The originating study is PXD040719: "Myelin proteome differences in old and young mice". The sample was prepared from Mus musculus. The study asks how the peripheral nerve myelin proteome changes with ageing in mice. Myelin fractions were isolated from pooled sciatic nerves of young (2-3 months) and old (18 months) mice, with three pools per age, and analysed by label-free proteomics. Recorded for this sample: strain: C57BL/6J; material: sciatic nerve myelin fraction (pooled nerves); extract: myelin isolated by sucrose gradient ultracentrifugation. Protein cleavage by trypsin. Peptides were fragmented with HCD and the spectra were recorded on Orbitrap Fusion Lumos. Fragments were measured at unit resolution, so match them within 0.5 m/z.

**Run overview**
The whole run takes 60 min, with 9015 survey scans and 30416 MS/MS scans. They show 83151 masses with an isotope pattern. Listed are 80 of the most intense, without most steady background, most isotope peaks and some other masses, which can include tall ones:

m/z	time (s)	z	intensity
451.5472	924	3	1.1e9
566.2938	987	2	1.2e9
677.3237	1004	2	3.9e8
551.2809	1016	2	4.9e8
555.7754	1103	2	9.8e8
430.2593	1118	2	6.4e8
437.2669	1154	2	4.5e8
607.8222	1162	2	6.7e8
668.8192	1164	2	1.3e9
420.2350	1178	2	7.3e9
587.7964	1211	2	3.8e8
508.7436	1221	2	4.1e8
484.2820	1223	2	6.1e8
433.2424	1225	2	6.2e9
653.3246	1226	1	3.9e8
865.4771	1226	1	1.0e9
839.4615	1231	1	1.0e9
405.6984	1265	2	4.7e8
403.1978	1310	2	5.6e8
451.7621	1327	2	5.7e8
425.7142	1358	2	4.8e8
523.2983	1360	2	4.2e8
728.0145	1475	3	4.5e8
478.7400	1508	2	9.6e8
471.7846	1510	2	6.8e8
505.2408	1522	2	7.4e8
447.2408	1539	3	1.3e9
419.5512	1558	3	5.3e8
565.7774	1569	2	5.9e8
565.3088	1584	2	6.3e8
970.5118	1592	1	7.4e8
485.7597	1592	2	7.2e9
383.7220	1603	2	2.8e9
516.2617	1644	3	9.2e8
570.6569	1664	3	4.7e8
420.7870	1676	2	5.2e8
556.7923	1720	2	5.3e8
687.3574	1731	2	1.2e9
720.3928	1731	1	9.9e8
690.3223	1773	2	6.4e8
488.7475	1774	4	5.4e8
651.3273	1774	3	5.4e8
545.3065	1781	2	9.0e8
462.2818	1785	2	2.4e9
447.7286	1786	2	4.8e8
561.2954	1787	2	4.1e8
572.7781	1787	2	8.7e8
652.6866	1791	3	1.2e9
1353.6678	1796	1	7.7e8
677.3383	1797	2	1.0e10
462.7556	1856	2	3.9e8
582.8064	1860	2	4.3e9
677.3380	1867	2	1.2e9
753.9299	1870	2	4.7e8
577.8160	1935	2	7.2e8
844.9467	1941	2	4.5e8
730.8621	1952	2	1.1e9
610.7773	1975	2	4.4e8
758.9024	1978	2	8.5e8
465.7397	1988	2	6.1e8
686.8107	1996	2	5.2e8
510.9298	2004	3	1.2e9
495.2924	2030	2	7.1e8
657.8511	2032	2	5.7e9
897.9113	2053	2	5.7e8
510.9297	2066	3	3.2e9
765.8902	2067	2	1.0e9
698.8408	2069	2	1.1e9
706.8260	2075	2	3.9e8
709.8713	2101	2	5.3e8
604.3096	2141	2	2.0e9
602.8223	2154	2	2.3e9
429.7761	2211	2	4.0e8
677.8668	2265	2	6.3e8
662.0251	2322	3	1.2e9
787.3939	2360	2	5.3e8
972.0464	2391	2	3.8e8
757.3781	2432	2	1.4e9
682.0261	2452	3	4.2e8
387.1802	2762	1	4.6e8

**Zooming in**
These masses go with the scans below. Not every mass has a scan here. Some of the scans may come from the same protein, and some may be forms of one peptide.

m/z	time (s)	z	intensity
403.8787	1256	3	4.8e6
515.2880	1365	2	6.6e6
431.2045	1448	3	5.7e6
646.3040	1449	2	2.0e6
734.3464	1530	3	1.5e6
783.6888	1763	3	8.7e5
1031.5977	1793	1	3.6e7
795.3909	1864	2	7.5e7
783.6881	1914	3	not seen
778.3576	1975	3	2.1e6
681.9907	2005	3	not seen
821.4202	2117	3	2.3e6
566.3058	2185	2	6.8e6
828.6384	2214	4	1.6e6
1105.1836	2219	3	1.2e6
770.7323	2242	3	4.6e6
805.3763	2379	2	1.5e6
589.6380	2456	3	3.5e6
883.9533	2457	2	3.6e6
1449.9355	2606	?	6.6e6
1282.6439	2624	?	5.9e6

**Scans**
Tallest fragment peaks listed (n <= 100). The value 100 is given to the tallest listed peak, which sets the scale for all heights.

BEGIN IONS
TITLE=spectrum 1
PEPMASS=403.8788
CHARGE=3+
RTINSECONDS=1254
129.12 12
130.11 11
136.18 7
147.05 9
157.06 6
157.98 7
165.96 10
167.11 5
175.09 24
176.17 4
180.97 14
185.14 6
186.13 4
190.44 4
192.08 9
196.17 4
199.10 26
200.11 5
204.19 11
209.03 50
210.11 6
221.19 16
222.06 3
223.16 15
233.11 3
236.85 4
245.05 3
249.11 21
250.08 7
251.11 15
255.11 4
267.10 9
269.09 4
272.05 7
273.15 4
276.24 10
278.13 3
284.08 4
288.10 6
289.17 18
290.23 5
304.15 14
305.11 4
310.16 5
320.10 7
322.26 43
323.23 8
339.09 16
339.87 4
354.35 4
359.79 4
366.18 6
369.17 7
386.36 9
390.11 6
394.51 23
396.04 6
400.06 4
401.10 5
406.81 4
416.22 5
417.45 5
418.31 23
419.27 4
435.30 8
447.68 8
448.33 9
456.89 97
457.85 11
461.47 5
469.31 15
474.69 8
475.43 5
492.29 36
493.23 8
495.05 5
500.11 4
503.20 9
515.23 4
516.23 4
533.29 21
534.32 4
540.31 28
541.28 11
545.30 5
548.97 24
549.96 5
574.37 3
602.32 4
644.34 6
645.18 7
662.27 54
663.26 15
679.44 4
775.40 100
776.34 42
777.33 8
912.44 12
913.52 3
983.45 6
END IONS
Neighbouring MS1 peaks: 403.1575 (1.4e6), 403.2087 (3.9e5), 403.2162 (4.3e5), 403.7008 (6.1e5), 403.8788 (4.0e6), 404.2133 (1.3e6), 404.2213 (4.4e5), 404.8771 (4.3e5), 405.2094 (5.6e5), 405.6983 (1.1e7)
Fragment assignments: 175.09 -> y1 +R; 289.17 -> y2 +N; 418.31 -> y3 +E; 533.29 -> y4 +D; 267.10 -> y4^2; 662.27 -> y5 +E; 775.40 -> y6 +L; 912.44 -> y7 +H; 456.89 -> y7^2; 983.45 -> y8 +A; 492.29 -> y8^2; 548.97 -> y9^2 +L; 435.30 -> b4; 339.09 -> b6^2 +LE; 515.23 -> y4-H2O; 447.68 -> y7-H2O^2; 419.27 -> y3 13C; 534.32 -> y4 13C; 663.26 -> y5 13C; 776.34 -> y6 13C; 913.52 -> y7 13C
Ranking:
1. ILAHLEDENR (99%)

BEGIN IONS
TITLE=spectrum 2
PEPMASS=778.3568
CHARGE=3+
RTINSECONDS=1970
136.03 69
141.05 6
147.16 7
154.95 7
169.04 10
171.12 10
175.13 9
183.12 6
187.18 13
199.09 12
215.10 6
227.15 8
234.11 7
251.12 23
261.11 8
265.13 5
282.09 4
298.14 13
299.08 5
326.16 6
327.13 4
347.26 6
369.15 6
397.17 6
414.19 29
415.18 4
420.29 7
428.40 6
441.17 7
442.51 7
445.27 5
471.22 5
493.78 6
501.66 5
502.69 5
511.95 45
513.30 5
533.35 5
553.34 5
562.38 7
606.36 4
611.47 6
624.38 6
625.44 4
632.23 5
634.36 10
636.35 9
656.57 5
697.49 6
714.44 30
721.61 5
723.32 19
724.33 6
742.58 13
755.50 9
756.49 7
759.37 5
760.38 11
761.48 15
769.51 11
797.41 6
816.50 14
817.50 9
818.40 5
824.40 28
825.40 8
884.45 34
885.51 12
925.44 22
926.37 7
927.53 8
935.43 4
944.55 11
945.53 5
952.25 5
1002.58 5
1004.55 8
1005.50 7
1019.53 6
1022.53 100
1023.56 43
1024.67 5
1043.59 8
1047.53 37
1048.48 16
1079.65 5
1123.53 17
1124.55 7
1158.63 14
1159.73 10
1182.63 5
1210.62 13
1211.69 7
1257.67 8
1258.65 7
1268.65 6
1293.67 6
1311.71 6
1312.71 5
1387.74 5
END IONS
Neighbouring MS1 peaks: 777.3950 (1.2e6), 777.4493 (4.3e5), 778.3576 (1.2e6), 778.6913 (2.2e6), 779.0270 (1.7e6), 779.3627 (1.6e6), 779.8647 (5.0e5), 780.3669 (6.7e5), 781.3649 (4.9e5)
Fragment assignments: 175.13 -> y1 +R; 420.29 -> y3 +NM; 636.35 -> y5 +SE; 723.32 -> y6 +S; 824.40 -> y7 +T; 925.44 -> y8 +T; 1022.53 -> y9 +P; 511.95 -> y9^2; 1123.53 -> y10 +T; 562.38 -> y10^2; 251.12 -> b2 +LH; 414.19 -> b3 +Y; 624.38 -> b5 +PI; 884.45 -> b7 +ME; 1047.53 -> b8 +Y; 1210.62 -> b9 +Y; 1311.71 -> b10 +T; 1019.53 -> a8; 755.50 -> b6 or b12^2; 136.03 -> Imm-Y; 415.18 -> b3 13C; 724.33 -> y6 13C; 825.40 -> y7 13C; 885.51 -> b7 13C; 926.37 -> y8 13C; 1023.56 -> y9 13C; 1048.48 -> b8 13C; 1124.55 -> y10 13C; 1211.69 -> b9 13C; 1312.71 -> b10 13C
Ranking:
1. LHYPIMEYYTPTTSSENMR (99%)

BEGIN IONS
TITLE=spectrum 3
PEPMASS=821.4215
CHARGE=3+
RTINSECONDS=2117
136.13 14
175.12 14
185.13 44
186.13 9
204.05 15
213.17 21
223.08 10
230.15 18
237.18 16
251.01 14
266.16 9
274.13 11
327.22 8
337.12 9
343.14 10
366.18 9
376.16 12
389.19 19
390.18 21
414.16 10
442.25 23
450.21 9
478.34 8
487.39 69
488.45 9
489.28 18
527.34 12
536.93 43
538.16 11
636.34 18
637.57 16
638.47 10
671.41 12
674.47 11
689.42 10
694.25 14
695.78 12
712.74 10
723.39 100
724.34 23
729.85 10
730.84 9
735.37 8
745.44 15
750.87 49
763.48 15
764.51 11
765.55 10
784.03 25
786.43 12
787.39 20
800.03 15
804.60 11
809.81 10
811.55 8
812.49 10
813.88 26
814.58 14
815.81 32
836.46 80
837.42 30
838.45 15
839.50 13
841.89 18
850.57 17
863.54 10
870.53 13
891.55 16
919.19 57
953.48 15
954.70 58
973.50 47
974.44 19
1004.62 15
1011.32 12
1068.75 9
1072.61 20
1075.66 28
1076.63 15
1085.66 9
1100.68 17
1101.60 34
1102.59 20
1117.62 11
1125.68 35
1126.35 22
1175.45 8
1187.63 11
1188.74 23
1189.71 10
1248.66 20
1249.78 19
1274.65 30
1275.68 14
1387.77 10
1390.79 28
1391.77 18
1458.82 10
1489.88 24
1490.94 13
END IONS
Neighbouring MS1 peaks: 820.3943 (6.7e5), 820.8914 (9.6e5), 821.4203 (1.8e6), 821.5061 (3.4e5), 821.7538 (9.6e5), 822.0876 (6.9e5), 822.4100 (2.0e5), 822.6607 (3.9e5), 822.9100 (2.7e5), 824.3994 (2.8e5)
Fragment assignments: 175.12 -> y1 +R; 376.16 -> y3 +NS; 636.34 -> y5 +ME; 723.39 -> y6 +S; 836.46 -> y7 +L; 973.50 -> y8 +H; 1072.61 -> y9 +V; 536.93 -> y9^2; 1187.63 -> y10 +D; 1274.65 -> y11 +S; 1387.77 -> y12 +I; 1458.82 -> y13 +A; 729.85 -> y13^2; 786.43 -> y14^2 +L; 850.57 -> y15^2 +Q; 919.19 -> y16^2 +H; 954.70 -> y17^2 +A; 1011.32 -> y18^2 +L; 1068.75 -> y19^2 +D; 1125.68 -> y20^2 +N; 750.87 -> y20^3; 1175.45 -> y21^2 +V; 213.17 -> b2 +LV; 327.22 -> b3 +N; 442.25 -> b4 +D; 763.48 -> b7 +LAH; 891.55 -> b8 +Q; 1004.62 -> b9 +L; 1075.66 -> b10 +A; 1188.74 -> b11 +I; 1390.79 -> b13 +SD; 1489.88 -> b14 +V; 870.53 -> b16^2 +HL; 185.13 -> a2; 527.34 -> a5; 863.54 -> a8; 487.39 -> y8^2 or y13^3; 745.44 -> b14^2 or b7-H2O; 815.81 -> prec-H2O^3; 724.34 -> y6 13C; 837.42 -> y7 13C; 974.44 -> y8 13C; 1076.63 -> b10 13C; 1189.71 -> b11 13C; 1391.77 -> b13 13C; 1490.94 -> b14 13C
Ranking:
1. LVNDLAHQLAISDVHLSMENSR (99%)

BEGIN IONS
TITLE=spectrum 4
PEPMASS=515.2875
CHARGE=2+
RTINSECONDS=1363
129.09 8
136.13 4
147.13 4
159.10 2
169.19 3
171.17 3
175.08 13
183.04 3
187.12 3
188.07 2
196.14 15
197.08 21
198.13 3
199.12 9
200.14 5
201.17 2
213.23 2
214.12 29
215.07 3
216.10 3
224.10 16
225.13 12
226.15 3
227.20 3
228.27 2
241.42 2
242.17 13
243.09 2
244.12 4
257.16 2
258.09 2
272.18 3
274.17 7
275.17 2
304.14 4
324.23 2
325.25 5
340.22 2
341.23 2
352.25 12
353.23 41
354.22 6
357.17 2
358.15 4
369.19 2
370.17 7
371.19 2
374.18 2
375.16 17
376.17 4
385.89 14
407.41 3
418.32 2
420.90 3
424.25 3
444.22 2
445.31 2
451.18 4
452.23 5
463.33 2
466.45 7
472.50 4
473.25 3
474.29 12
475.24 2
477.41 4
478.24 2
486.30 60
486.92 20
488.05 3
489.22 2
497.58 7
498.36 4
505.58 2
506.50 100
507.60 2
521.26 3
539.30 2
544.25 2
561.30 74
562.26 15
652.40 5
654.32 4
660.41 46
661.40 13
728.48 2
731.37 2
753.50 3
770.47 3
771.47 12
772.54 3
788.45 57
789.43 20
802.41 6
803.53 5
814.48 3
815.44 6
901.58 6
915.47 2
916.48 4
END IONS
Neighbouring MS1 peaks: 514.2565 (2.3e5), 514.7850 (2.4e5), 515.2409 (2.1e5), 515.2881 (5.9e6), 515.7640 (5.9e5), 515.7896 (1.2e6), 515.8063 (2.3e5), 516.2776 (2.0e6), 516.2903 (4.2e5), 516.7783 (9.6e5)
Fragment assignments: 175.08 -> y1 +R; 304.14 -> y2 +E; 375.16 -> y3 +A; 474.29 -> y4 +V; 561.30 -> y5 +S; 660.41 -> y6 +V; 788.45 -> y7 +Q; 901.58 -> y8 +L; 242.17 -> b2 +QL; 370.17 -> b3 +Q; 358.15 -> y3-NH3; 544.25 -> y5-NH3; 770.47 -> y7-H2O; 771.47 -> y7-NH3; 385.89 -> y7-H2O^2; 224.10 -> b2-H2O; 352.25 -> b3-H2O; 353.23 -> b3-NH3; 452.23 -> b4-NH3; 539.30 -> b5-NH3; 214.12 -> a2; 506.50 -> prec-H2O^2; 354.22 -> b3-NH3 13C; 371.19 -> b3 13C; 376.17 -> y3 13C; 475.24 -> y4 13C; 562.26 -> y5 13C; 661.40 -> y6 13C; 772.54 -> y7-NH3 13C; 789.43 -> y7 13C
Ranking:
1. QLQVSVAER (99%)

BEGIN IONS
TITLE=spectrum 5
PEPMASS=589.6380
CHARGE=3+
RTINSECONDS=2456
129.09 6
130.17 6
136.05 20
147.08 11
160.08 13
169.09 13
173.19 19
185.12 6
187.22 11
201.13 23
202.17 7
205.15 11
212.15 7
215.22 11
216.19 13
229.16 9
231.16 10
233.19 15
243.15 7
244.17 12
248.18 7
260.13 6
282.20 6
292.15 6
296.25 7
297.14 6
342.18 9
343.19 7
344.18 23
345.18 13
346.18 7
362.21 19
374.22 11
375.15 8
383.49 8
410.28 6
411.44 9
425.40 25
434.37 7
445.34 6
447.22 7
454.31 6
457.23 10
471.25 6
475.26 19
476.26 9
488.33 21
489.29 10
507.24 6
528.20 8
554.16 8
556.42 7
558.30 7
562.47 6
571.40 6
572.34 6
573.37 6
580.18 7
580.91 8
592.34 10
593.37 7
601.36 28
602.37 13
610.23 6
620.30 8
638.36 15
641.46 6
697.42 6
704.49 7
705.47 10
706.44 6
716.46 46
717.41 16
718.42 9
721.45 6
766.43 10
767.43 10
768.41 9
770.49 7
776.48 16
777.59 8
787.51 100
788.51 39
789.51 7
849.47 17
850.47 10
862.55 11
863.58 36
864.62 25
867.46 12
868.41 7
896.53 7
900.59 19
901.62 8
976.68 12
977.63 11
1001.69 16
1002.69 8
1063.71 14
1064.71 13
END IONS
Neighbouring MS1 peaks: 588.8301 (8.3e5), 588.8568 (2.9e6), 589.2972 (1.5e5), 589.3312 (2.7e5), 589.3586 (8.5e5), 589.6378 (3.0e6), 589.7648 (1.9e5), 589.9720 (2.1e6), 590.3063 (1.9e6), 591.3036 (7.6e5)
Fragment assignments: 147.08 -> y1 +K; 374.22 -> y3 +NI; 488.33 -> y4 +N; 601.36 -> y5 +L; 716.46 -> y6 +D; 787.51 -> y7 +A; 900.59 -> y8 +L; 1001.69 -> y9 +T; 233.19 -> b2 +MT; 362.21 -> b3 +E; 475.26 -> b4 +L; 638.36 -> b5 +Y; 766.43 -> b6 +Q; 867.46 -> b7 +T; 434.37 -> b7^2; 697.42 -> b12^2; 770.49 -> y7-NH3; 344.18 -> b3-H2O; 457.23 -> b4-H2O; 620.30 -> b5-H2O; 849.47 -> b7-H2O; 425.40 -> b7-H2O^2; 205.15 -> a2; 136.05 -> Imm-Y; 602.37 -> y5 13C; 717.41 -> y6 13C; 788.51 -> y7 13C; 850.47 -> b7-H2O 13C; 868.41 -> b7 13C; 901.62 -> y8 13C; 1002.69 -> y9 13C
Ranking:
1. MTELYQTLADLNNIK (99%)

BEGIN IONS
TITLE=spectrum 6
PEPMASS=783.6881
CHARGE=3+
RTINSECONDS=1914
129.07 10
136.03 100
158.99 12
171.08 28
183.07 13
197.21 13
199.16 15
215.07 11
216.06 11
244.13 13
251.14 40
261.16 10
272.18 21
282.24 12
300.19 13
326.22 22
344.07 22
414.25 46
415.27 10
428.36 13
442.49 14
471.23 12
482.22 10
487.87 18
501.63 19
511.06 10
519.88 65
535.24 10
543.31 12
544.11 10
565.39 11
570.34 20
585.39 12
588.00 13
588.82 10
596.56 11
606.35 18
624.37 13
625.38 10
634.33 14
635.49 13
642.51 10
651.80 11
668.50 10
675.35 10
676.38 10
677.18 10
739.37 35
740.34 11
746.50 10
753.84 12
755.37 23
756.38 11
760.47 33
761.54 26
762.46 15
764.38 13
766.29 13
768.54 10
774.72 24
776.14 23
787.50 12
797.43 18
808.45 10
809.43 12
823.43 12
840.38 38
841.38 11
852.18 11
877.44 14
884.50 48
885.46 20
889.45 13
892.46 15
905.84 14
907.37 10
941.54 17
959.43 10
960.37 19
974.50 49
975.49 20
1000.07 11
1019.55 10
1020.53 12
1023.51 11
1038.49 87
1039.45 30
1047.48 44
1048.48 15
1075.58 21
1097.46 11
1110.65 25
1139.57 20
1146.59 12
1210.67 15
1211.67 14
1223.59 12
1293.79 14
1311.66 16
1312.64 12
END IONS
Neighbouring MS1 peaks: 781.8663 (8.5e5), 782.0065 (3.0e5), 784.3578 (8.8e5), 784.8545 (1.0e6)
Relative to scan 2, the neutral mass is about 15.99 Da heavier. The peaks in common include that scan's b2, b3, b5, b7, b8, b9 and b10. Moved by the same mass, divided by the ion's charge: that scan's y6 to 739.37, y7 to 840.38, y8 to 941.54, y9 to 1038.49, y9^2 to 519.88.
Fragment assignments: 565.39 -> y4; 739.37 -> y6 +SS; 840.38 -> y7 +T; 941.54 -> y8 +T; 1038.49 -> y9 +P; 519.88 -> y9^2; 1139.57 -> y10 +T; 570.34 -> y10^2; 651.80 -> y11^2 +Y; 251.14 -> b2 +LH; 414.25 -> b3 +Y; 624.37 -> b5 +PI; 884.50 -> b7 +ME; 1047.48 -> b8 +Y; 1210.67 -> b9 +Y; 1311.66 -> b10 +T; 634.33 -> y5-H2O; 1019.55 -> a8; 755.37 -> b6 or b12^2; 136.03 -> Imm-Y; 415.27 -> b3 13C; 740.34 -> y6 13C; 841.38 -> y7 13C; 885.46 -> b7 13C; 1039.45 -> y9 13C; 1048.48 -> b8 13C; 1211.67 -> b9 13C; 1312.64 -> b10 13C
Ranking:
1. LHYPIMEYYTPTTSSENM(+15.99)R (99%)

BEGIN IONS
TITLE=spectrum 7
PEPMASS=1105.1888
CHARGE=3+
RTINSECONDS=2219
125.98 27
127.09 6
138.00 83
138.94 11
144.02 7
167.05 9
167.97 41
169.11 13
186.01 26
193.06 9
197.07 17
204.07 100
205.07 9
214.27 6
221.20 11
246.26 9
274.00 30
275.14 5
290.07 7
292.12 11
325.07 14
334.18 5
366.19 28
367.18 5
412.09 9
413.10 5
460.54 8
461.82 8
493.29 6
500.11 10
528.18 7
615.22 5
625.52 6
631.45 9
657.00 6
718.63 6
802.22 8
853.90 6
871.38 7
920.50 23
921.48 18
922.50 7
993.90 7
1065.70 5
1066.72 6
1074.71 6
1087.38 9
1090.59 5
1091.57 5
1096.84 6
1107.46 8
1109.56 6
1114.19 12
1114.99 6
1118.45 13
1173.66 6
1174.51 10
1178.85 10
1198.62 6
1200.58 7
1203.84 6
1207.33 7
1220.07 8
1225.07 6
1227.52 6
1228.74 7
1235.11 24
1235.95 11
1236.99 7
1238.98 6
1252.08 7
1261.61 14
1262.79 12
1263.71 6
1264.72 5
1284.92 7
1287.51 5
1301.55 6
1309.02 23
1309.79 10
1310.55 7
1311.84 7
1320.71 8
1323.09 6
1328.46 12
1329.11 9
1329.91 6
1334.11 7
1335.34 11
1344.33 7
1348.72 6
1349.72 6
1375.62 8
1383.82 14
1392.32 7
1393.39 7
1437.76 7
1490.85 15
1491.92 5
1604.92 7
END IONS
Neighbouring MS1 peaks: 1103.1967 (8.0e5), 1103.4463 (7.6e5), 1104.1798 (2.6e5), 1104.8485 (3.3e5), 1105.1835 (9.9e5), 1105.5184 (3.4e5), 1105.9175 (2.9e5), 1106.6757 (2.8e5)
Fragment assignments: 500.11 -> y4; 615.22 -> y5 +D; 920.50 -> y8 +PHA; 1261.61 -> y11 +PML; 631.45 -> y11^2; 1348.72 -> y12 +S; 802.22 -> y15^2 +PAS; 221.20 -> b2 +GY; 334.18 -> b3 +L; 167.97 -> b3^2; 1173.66 -> b11; 1074.71 -> b21^2; 204.07 -> b2-NH3; 193.06 -> a2; 1262.79 -> y11 13C
Ranking:
1. GYLPVQSVLESDCSETPASSPMLPHADTHSR with an M+2 precursor (70%)

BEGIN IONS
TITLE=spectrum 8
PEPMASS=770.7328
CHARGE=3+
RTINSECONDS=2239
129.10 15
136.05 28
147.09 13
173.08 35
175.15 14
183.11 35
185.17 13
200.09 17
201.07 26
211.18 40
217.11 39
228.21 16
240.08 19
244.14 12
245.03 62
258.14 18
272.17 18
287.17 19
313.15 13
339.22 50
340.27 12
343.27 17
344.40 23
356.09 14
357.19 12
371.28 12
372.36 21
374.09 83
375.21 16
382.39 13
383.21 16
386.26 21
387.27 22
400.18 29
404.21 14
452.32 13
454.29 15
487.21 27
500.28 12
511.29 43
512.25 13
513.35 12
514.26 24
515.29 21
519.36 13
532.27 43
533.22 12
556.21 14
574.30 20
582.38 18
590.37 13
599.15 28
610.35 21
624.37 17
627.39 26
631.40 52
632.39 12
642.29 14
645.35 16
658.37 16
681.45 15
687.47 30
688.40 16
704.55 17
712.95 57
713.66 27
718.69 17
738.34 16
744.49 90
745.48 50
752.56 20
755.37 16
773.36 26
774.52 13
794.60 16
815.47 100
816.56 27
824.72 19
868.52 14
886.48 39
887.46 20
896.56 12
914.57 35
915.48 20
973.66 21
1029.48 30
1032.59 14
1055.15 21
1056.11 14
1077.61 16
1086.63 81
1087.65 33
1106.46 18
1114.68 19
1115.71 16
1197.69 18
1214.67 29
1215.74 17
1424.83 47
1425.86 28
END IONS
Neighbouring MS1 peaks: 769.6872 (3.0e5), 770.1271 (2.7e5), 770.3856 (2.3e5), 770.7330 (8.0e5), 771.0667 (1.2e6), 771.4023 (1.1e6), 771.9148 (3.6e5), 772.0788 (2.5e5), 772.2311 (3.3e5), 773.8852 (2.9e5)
Fragment assignments: 147.09 -> y1 +K; 404.21 -> y3 +QE; 532.27 -> y4 +Q; 631.40 -> y5 +V; 744.49 -> y6 +L; 815.47 -> y7 +A; 914.57 -> y8 +V; 1029.48 -> y9 +D; 1086.63 -> y10 +G; 1214.67 -> y11 +Q; 1424.83 -> y13 +PL; 712.95 -> y13^2; 245.03 -> b2 +DE; 374.09 -> b3 +E; 487.21 -> b4 +L; 574.30 -> b5 +S; 645.35 -> b6 +A; 773.36 -> b7 +Q; 886.48 -> b8 +L; 129.10 -> y1-H2O; 258.14 -> y2-H2O; 386.26 -> y3-H2O; 514.26 -> y4-H2O; 896.56 -> y8-H2O; 1197.69 -> y11-NH3; 356.09 -> b3-H2O; 556.21 -> b5-H2O; 755.37 -> b7-H2O; 217.11 -> a2; 387.27 -> y3-NH3 or b7^2; 375.21 -> b3 13C; 533.22 -> y4 13C; 632.39 -> y5 13C; 745.48 -> y6 13C; 774.52 -> b7 13C; 816.56 -> y7 13C; 887.46 -> b8 13C; 915.48 -> y8 13C; 1087.65 -> y10 13C; 1215.74 -> y11 13C; 1425.86 -> y13 13C
Ranking:
1. DEELSAQLPLQGDVALVQQEK (99%)

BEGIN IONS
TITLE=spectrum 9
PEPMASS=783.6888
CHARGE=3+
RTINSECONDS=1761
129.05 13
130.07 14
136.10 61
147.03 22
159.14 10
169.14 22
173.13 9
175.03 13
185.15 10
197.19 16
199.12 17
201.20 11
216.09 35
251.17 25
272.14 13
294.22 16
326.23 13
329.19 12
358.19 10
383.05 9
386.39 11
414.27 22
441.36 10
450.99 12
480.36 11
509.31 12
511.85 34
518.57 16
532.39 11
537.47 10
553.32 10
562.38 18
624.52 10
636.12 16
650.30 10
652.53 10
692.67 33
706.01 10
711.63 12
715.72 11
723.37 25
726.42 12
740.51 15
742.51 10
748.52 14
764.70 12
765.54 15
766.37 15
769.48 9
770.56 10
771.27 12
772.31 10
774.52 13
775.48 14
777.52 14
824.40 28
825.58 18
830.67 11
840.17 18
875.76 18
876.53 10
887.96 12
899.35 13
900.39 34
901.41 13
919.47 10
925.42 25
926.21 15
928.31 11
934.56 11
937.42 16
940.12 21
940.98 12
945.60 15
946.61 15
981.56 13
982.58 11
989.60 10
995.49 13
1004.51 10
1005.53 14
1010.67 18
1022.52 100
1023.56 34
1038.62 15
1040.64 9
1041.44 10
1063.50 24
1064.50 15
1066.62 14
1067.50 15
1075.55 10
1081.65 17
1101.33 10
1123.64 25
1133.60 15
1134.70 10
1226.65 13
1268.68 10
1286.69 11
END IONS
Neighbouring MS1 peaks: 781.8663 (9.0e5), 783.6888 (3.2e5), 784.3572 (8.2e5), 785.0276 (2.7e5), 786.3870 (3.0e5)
Compared with scan 2, the neutral mass is about 16.00 Da heavier. Recurring here: that scan's b2, b3, y6, y7, y8, y9^2 and y10^2. Moved by the same mass: that scan's b7 to 900.39, b8 to 1063.50, b9 to 1226.65.
Fragment assignments: 723.37 -> y6; 824.40 -> y7 +T; 925.42 -> y8 +T; 511.85 -> y9^2 +P; 562.38 -> y10^2 +T; 1286.69 -> y11 +Y; 251.17 -> b2 +LH; 414.27 -> b3 +Y; 900.39 -> b7; 450.99 -> b7^2; 1063.50 -> b8 +Y; 1226.65 -> b9 +Y; 1022.52 -> y9 or b17^2; 136.10 -> Imm-Y; 825.58 -> y7 13C; 901.41 -> b7 13C; 1064.50 -> b8 13C
Ranking:
1. LHYPIM(+15.99)EYYTPTTSSENMR (99%)

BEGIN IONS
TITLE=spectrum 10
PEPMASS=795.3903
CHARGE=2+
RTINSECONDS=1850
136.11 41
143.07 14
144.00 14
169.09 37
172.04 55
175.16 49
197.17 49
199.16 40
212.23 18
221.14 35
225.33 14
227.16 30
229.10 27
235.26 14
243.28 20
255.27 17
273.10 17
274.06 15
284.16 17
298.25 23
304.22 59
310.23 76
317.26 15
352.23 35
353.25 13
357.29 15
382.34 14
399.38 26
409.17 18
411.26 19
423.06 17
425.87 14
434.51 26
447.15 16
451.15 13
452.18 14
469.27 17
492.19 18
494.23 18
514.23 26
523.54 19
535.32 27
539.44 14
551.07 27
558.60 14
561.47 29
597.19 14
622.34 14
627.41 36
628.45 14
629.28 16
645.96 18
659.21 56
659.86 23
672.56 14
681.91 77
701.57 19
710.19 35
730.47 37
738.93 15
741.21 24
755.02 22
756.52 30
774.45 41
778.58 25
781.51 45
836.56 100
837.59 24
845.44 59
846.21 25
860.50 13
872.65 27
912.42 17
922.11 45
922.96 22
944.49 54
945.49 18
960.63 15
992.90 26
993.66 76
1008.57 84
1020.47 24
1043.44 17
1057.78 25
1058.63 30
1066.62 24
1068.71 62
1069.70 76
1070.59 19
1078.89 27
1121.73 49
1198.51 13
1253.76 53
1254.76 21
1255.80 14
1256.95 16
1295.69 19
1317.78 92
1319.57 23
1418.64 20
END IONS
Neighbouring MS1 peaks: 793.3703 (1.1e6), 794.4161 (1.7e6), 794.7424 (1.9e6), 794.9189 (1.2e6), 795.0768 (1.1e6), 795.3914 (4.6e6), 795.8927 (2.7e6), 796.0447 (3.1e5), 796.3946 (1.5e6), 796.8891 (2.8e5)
Fragment assignments: none
Ranking: unassigned

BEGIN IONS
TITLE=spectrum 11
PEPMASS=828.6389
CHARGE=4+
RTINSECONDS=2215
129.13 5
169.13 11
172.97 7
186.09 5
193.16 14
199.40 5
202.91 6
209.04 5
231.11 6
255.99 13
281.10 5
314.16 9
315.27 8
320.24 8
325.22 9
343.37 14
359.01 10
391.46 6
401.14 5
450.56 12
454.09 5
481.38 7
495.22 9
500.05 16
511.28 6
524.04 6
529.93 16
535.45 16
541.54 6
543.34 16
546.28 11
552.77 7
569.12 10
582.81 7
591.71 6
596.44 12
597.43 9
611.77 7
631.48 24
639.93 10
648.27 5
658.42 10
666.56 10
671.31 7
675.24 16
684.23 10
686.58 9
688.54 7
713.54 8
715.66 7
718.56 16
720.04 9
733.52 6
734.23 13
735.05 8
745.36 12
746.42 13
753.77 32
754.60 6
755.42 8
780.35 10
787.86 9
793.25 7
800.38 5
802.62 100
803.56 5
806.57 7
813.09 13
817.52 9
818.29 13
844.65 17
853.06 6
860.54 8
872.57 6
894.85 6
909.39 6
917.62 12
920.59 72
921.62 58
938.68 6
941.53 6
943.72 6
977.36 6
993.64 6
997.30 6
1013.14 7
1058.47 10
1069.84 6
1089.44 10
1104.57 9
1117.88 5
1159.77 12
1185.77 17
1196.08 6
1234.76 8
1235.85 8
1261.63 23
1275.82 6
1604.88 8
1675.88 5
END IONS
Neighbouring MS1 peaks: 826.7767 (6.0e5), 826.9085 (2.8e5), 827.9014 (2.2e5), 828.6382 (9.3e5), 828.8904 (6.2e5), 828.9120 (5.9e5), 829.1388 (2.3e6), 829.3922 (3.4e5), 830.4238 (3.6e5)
Fragment assignments: 500.05 -> y4; 920.59 -> y8; 582.81 -> y10^2 +ML; 1261.63 -> y11 +P; 631.48 -> y11^2; 718.56 -> y13^2 +SS; 753.77 -> y14^2 +A; 802.62 -> y15^2 +P; 535.45 -> y15^3; 853.06 -> y16^2 +T; 569.12 -> y16^3; 917.62 -> y17^2 +E; 1234.76 -> y23^2; 658.42 -> b6; 745.36 -> b7 +S; 1104.57 -> y21-H2O^2; 193.16 -> a2; 844.65 -> b8 or y16-NH3^2
Ranking:
1. GYLPVQSVLESDCSETPASSPMLPHADTHSR (99%)

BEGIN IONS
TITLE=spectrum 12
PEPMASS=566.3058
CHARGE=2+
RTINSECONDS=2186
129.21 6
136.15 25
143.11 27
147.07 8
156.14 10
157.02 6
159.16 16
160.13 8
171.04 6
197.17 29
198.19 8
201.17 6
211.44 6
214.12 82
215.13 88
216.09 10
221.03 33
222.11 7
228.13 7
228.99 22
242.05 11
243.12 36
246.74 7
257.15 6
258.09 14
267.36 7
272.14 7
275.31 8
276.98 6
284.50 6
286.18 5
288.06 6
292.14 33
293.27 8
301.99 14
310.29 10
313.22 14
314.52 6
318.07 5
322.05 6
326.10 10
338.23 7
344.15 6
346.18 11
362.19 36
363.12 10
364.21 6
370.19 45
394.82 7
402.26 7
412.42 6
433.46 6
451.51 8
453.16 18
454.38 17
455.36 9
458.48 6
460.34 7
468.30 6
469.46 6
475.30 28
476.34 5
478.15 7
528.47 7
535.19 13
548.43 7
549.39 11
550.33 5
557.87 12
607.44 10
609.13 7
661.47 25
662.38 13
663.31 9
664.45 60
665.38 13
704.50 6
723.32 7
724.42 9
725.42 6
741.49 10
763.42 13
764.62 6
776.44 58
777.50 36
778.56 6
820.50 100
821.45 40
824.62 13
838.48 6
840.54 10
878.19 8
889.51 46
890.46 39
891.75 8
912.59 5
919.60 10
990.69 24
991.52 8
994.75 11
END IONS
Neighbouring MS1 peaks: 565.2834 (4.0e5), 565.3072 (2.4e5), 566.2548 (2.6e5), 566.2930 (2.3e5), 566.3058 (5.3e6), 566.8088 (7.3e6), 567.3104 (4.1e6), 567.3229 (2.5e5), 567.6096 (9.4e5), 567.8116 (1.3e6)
Fragment assignments: 147.07 -> y1 +K; 275.31 -> y2 +Q; 362.19 -> y3 +S; 475.30 -> y4 +L; 661.47 -> y5 +W; 776.44 -> y6 +D; 889.51 -> y7 +I; 243.12 -> b2 +EI; 129.21 -> y1-H2O; 257.15 -> y2-H2O; 344.15 -> y3-H2O; 338.23 -> b3-H2O; 215.13 -> a2; 159.16 -> Imm-W; 363.12 -> y3 13C; 476.34 -> y4 13C; 662.38 -> y5 13C; 777.50 -> y6 13C
Ranking:
1. EIIDWLSQK (99%)

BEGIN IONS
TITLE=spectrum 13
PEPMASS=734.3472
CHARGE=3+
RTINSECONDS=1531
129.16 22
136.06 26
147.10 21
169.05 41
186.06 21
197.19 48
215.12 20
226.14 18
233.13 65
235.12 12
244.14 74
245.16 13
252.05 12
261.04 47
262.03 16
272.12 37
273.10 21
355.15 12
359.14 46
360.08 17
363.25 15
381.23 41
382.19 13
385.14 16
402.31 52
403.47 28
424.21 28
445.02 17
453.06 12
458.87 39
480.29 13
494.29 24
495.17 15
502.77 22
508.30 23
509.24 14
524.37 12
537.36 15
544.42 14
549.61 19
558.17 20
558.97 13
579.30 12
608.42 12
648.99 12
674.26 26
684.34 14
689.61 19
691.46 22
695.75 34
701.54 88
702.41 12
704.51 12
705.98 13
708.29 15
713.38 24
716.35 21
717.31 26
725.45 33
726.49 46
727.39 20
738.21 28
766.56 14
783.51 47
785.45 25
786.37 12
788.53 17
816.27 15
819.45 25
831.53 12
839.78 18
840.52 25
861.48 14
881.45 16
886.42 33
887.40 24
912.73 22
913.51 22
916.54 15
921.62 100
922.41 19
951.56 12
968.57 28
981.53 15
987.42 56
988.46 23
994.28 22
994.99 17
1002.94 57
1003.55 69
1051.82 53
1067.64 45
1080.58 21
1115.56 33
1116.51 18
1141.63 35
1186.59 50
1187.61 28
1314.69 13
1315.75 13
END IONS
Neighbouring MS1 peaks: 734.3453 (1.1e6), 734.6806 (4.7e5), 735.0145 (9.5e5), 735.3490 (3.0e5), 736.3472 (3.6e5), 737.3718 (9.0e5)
Fragment assignments: 147.10 -> y1 +K; 244.14 -> y2 +P; 381.23 -> y3 +H; 785.45 -> y6 +CWD; 886.42 -> y7 +T; 987.42 -> y8 +T; 494.29 -> y8^2; 1115.56 -> y9 +Q; 1186.59 -> y10 +A; 1314.69 -> y11 +Q; 726.49 -> y12^2 +H; 783.51 -> y13^2 +N; 921.62 -> y15^2 +YI; 1002.94 -> y16^2 +Y; 1051.82 -> y17^2 +P; 701.54 -> y17^3; 197.19 -> b2 +VP; 508.30 -> b8^2; 129.16 -> y1-H2O; 363.25 -> y3-H2O; 169.05 -> a2; 136.06 -> Imm-Y; 382.19 -> y3 13C; 786.37 -> y6 13C; 988.46 -> y8 13C; 1116.51 -> y9 13C; 1187.61 -> y10 13C
Ranking:
1. VPYYINHQAQTTCWDHPK (99%)

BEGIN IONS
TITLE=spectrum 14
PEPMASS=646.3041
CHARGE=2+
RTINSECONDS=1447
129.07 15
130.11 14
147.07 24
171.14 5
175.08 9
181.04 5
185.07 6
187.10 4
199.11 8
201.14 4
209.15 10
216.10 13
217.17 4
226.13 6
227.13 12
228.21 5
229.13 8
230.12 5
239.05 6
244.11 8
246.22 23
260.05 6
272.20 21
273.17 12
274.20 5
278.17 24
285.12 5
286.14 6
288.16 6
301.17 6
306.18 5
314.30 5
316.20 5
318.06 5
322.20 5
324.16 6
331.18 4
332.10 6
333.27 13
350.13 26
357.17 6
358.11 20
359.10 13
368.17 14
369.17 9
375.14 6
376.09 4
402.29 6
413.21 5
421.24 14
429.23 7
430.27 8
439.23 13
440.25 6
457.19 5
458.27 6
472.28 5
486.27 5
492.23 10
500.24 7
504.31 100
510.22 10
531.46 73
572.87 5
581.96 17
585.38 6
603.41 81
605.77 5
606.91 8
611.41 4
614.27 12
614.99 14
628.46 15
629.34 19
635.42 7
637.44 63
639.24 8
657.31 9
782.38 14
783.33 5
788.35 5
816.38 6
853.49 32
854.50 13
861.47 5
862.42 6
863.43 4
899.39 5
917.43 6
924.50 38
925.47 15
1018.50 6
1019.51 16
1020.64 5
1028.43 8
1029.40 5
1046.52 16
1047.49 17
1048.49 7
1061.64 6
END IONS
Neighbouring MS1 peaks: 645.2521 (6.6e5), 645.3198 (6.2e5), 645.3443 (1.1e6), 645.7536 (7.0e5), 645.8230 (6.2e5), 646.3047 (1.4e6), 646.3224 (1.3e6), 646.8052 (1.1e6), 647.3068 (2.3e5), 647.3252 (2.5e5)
Fragment assignments: 147.07 -> y1 +K; 246.22 -> y2 +V; 504.31 -> y4 +EE; 635.42 -> y5 +M; 782.38 -> y6 +F; 853.49 -> y7 +A; 924.50 -> y8 +A; 1061.64 -> y9 +H; 531.46 -> y9^2; 581.96 -> y10^2 +T; 368.17 -> b3 +ETH; 439.23 -> b4 +A; 510.22 -> b5 +A; 657.31 -> b6 +F; 788.35 -> b7 +M; 917.43 -> b8 +E; 1046.52 -> b9 +E; 129.07 -> y1-H2O; 486.27 -> y4-H2O; 350.13 -> b3-H2O; 421.24 -> b4-H2O; 492.23 -> b5-H2O; 639.24 -> b6-H2O; 899.39 -> b8-H2O; 1028.43 -> b9-H2O; 629.34 -> a6; 1018.50 -> a9; 637.44 -> prec-H2O^2; 783.33 -> y6 13C; 854.50 -> y7 13C; 925.47 -> y8 13C; 1029.40 -> b9-H2O 13C
Ranking:
1. ETHAAFMEEVK (99%)

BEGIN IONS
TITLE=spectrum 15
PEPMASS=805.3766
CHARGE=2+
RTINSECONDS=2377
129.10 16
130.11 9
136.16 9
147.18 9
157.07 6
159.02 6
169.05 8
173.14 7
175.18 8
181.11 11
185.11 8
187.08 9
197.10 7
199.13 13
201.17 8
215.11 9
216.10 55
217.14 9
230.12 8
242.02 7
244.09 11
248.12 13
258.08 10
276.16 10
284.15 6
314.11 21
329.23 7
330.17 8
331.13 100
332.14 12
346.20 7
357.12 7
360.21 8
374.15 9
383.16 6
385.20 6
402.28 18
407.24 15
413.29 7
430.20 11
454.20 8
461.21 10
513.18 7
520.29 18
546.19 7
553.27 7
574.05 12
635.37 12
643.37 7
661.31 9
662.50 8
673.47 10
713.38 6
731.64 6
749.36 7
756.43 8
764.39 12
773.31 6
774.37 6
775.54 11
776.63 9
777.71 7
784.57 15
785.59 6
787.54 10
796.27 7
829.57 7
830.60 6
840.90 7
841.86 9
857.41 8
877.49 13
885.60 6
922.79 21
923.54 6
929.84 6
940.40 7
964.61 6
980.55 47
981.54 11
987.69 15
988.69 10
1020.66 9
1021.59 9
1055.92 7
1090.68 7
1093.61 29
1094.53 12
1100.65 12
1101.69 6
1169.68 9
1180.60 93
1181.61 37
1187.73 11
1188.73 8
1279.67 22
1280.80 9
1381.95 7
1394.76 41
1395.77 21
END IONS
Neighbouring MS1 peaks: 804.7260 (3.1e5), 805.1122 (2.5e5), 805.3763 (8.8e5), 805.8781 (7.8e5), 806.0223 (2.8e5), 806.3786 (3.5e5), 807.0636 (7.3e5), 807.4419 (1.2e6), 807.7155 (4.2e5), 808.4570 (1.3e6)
Fragment assignments: 147.18 -> y1 +K; 276.16 -> y2 +E; 407.24 -> y3 +M; 520.29 -> y4 +I; 635.37 -> y5 +D; 764.39 -> y6 +E; 877.49 -> y7 +L; 980.55 -> y8 +C; 1093.61 -> y9 +L; 1180.60 -> y10 +S; 1279.67 -> y11 +V; 1394.76 -> y12 +D; 216.10 -> b2 +SQ; 331.13 -> b3 +D; 430.20 -> b4 +V; 129.10 -> y1-H2O; 199.13 -> b2-NH3; 314.11 -> b3-NH3; 413.29 -> b4-NH3; 402.28 -> a4; 981.54 -> y8 13C; 1094.53 -> y9 13C; 1181.61 -> y10 13C; 1280.80 -> y11 13C; 1395.77 -> y12 13C
Ranking:
1. SQDVSLCLEDIMEK (99%)

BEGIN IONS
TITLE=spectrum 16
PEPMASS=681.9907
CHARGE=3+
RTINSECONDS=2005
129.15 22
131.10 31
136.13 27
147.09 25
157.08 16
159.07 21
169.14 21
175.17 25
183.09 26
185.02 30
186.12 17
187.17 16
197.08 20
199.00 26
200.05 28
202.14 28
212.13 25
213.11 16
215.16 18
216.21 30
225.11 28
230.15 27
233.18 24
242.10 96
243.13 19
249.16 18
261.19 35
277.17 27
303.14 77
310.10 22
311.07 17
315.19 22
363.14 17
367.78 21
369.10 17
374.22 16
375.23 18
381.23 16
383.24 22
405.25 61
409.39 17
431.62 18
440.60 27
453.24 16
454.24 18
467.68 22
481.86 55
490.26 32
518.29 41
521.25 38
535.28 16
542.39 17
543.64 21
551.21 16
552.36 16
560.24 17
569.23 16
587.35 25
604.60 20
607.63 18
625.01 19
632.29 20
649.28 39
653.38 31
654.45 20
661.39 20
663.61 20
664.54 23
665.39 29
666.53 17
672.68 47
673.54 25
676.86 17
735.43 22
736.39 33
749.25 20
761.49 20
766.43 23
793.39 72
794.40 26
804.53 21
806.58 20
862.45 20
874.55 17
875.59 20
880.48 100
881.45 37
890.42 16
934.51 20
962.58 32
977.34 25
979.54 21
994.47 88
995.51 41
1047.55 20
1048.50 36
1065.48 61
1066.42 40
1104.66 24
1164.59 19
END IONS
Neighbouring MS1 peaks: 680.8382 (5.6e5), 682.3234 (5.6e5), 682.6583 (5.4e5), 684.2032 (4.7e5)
Fragment assignments: 175.17 -> y1 +R; 303.14 -> y2 +Q; 521.25 -> y4 +CD; 261.19 -> y4^2; 649.28 -> y5 +Q; 736.39 -> y6 +S; 793.39 -> y7 +G; 994.47 -> y9 +NS; 1065.48 -> y10 +A; 242.10 -> b2 +LQ; 405.25 -> b3 +Y; 518.29 -> b4 +L; 665.39 -> b5 +F; 979.54 -> b8 +SQV; 632.29 -> y5-NH3; 225.11 -> b2-NH3; 735.43 -> b6-NH3; 962.58 -> b8-NH3; 880.48 -> b7 or y8; 1164.59 -> b10 or y11; 136.13 -> Imm-Y; 794.40 -> y7 13C; 995.51 -> y9 13C; 1066.42 -> y10 13C
Ranking:
1. LQYLFSQVANSGSQCDQR (99%)

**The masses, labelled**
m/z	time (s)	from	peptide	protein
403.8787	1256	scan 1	ILAHLEDENR	Drp2
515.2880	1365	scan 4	QLQVSVAER	Drp2
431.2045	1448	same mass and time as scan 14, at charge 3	ETHAAFMEEVK	Drp2
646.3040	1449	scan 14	ETHAAFMEEVK	Drp2
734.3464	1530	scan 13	VPYYINHQAQTTCWDHPK	Drp2
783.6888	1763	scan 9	LHYPIM(+15.99)EYYTPTTSSENMR	Drp2
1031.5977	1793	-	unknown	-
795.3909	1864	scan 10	unknown	-
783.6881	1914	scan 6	LHYPIMEYYTPTTSSENM(+15.99)R	Drp2
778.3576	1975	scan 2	LHYPIMEYYTPTTSSENMR	Drp2
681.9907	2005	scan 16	LQYLFSQVANSGSQCDQR	Drp2
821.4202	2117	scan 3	LVNDLAHQLAISDVHLSMENSR	Drp2
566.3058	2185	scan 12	EIIDWLSQK	Drp2
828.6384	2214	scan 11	GYLPVQSVLESDCSETPASSPMLPHADTHSR	Drp2
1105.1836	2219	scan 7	GYLPVQSVLESDCSETPASSPMLPHADTHSR with an M+2 precursor (uncertain)	Drp2, if the peptide is right
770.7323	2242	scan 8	DEELSAQLPLQGDVALVQQEK	Drp2
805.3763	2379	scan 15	SQDVSLCLEDIMEK	Drp2
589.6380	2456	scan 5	MTELYQTLADLNNIK	Drp2
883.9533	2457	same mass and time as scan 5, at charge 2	MTELYQTLADLNNIK	Drp2
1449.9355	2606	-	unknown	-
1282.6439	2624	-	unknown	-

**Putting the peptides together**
- Scans 1, 2, 3, 4, 5, 6, 8, 9, 11, 12, 13, 14, 15 and 16: 12 peptides of Dystrophin-related protein 2 (Drp2, Q05AA6). These scans cover residues 113-153, 291-312, 323-331, 367-399, 512-529, 649-667, 690-720, 788-797 and 923-936 of its 957 residues. Scan 7 may belong here too.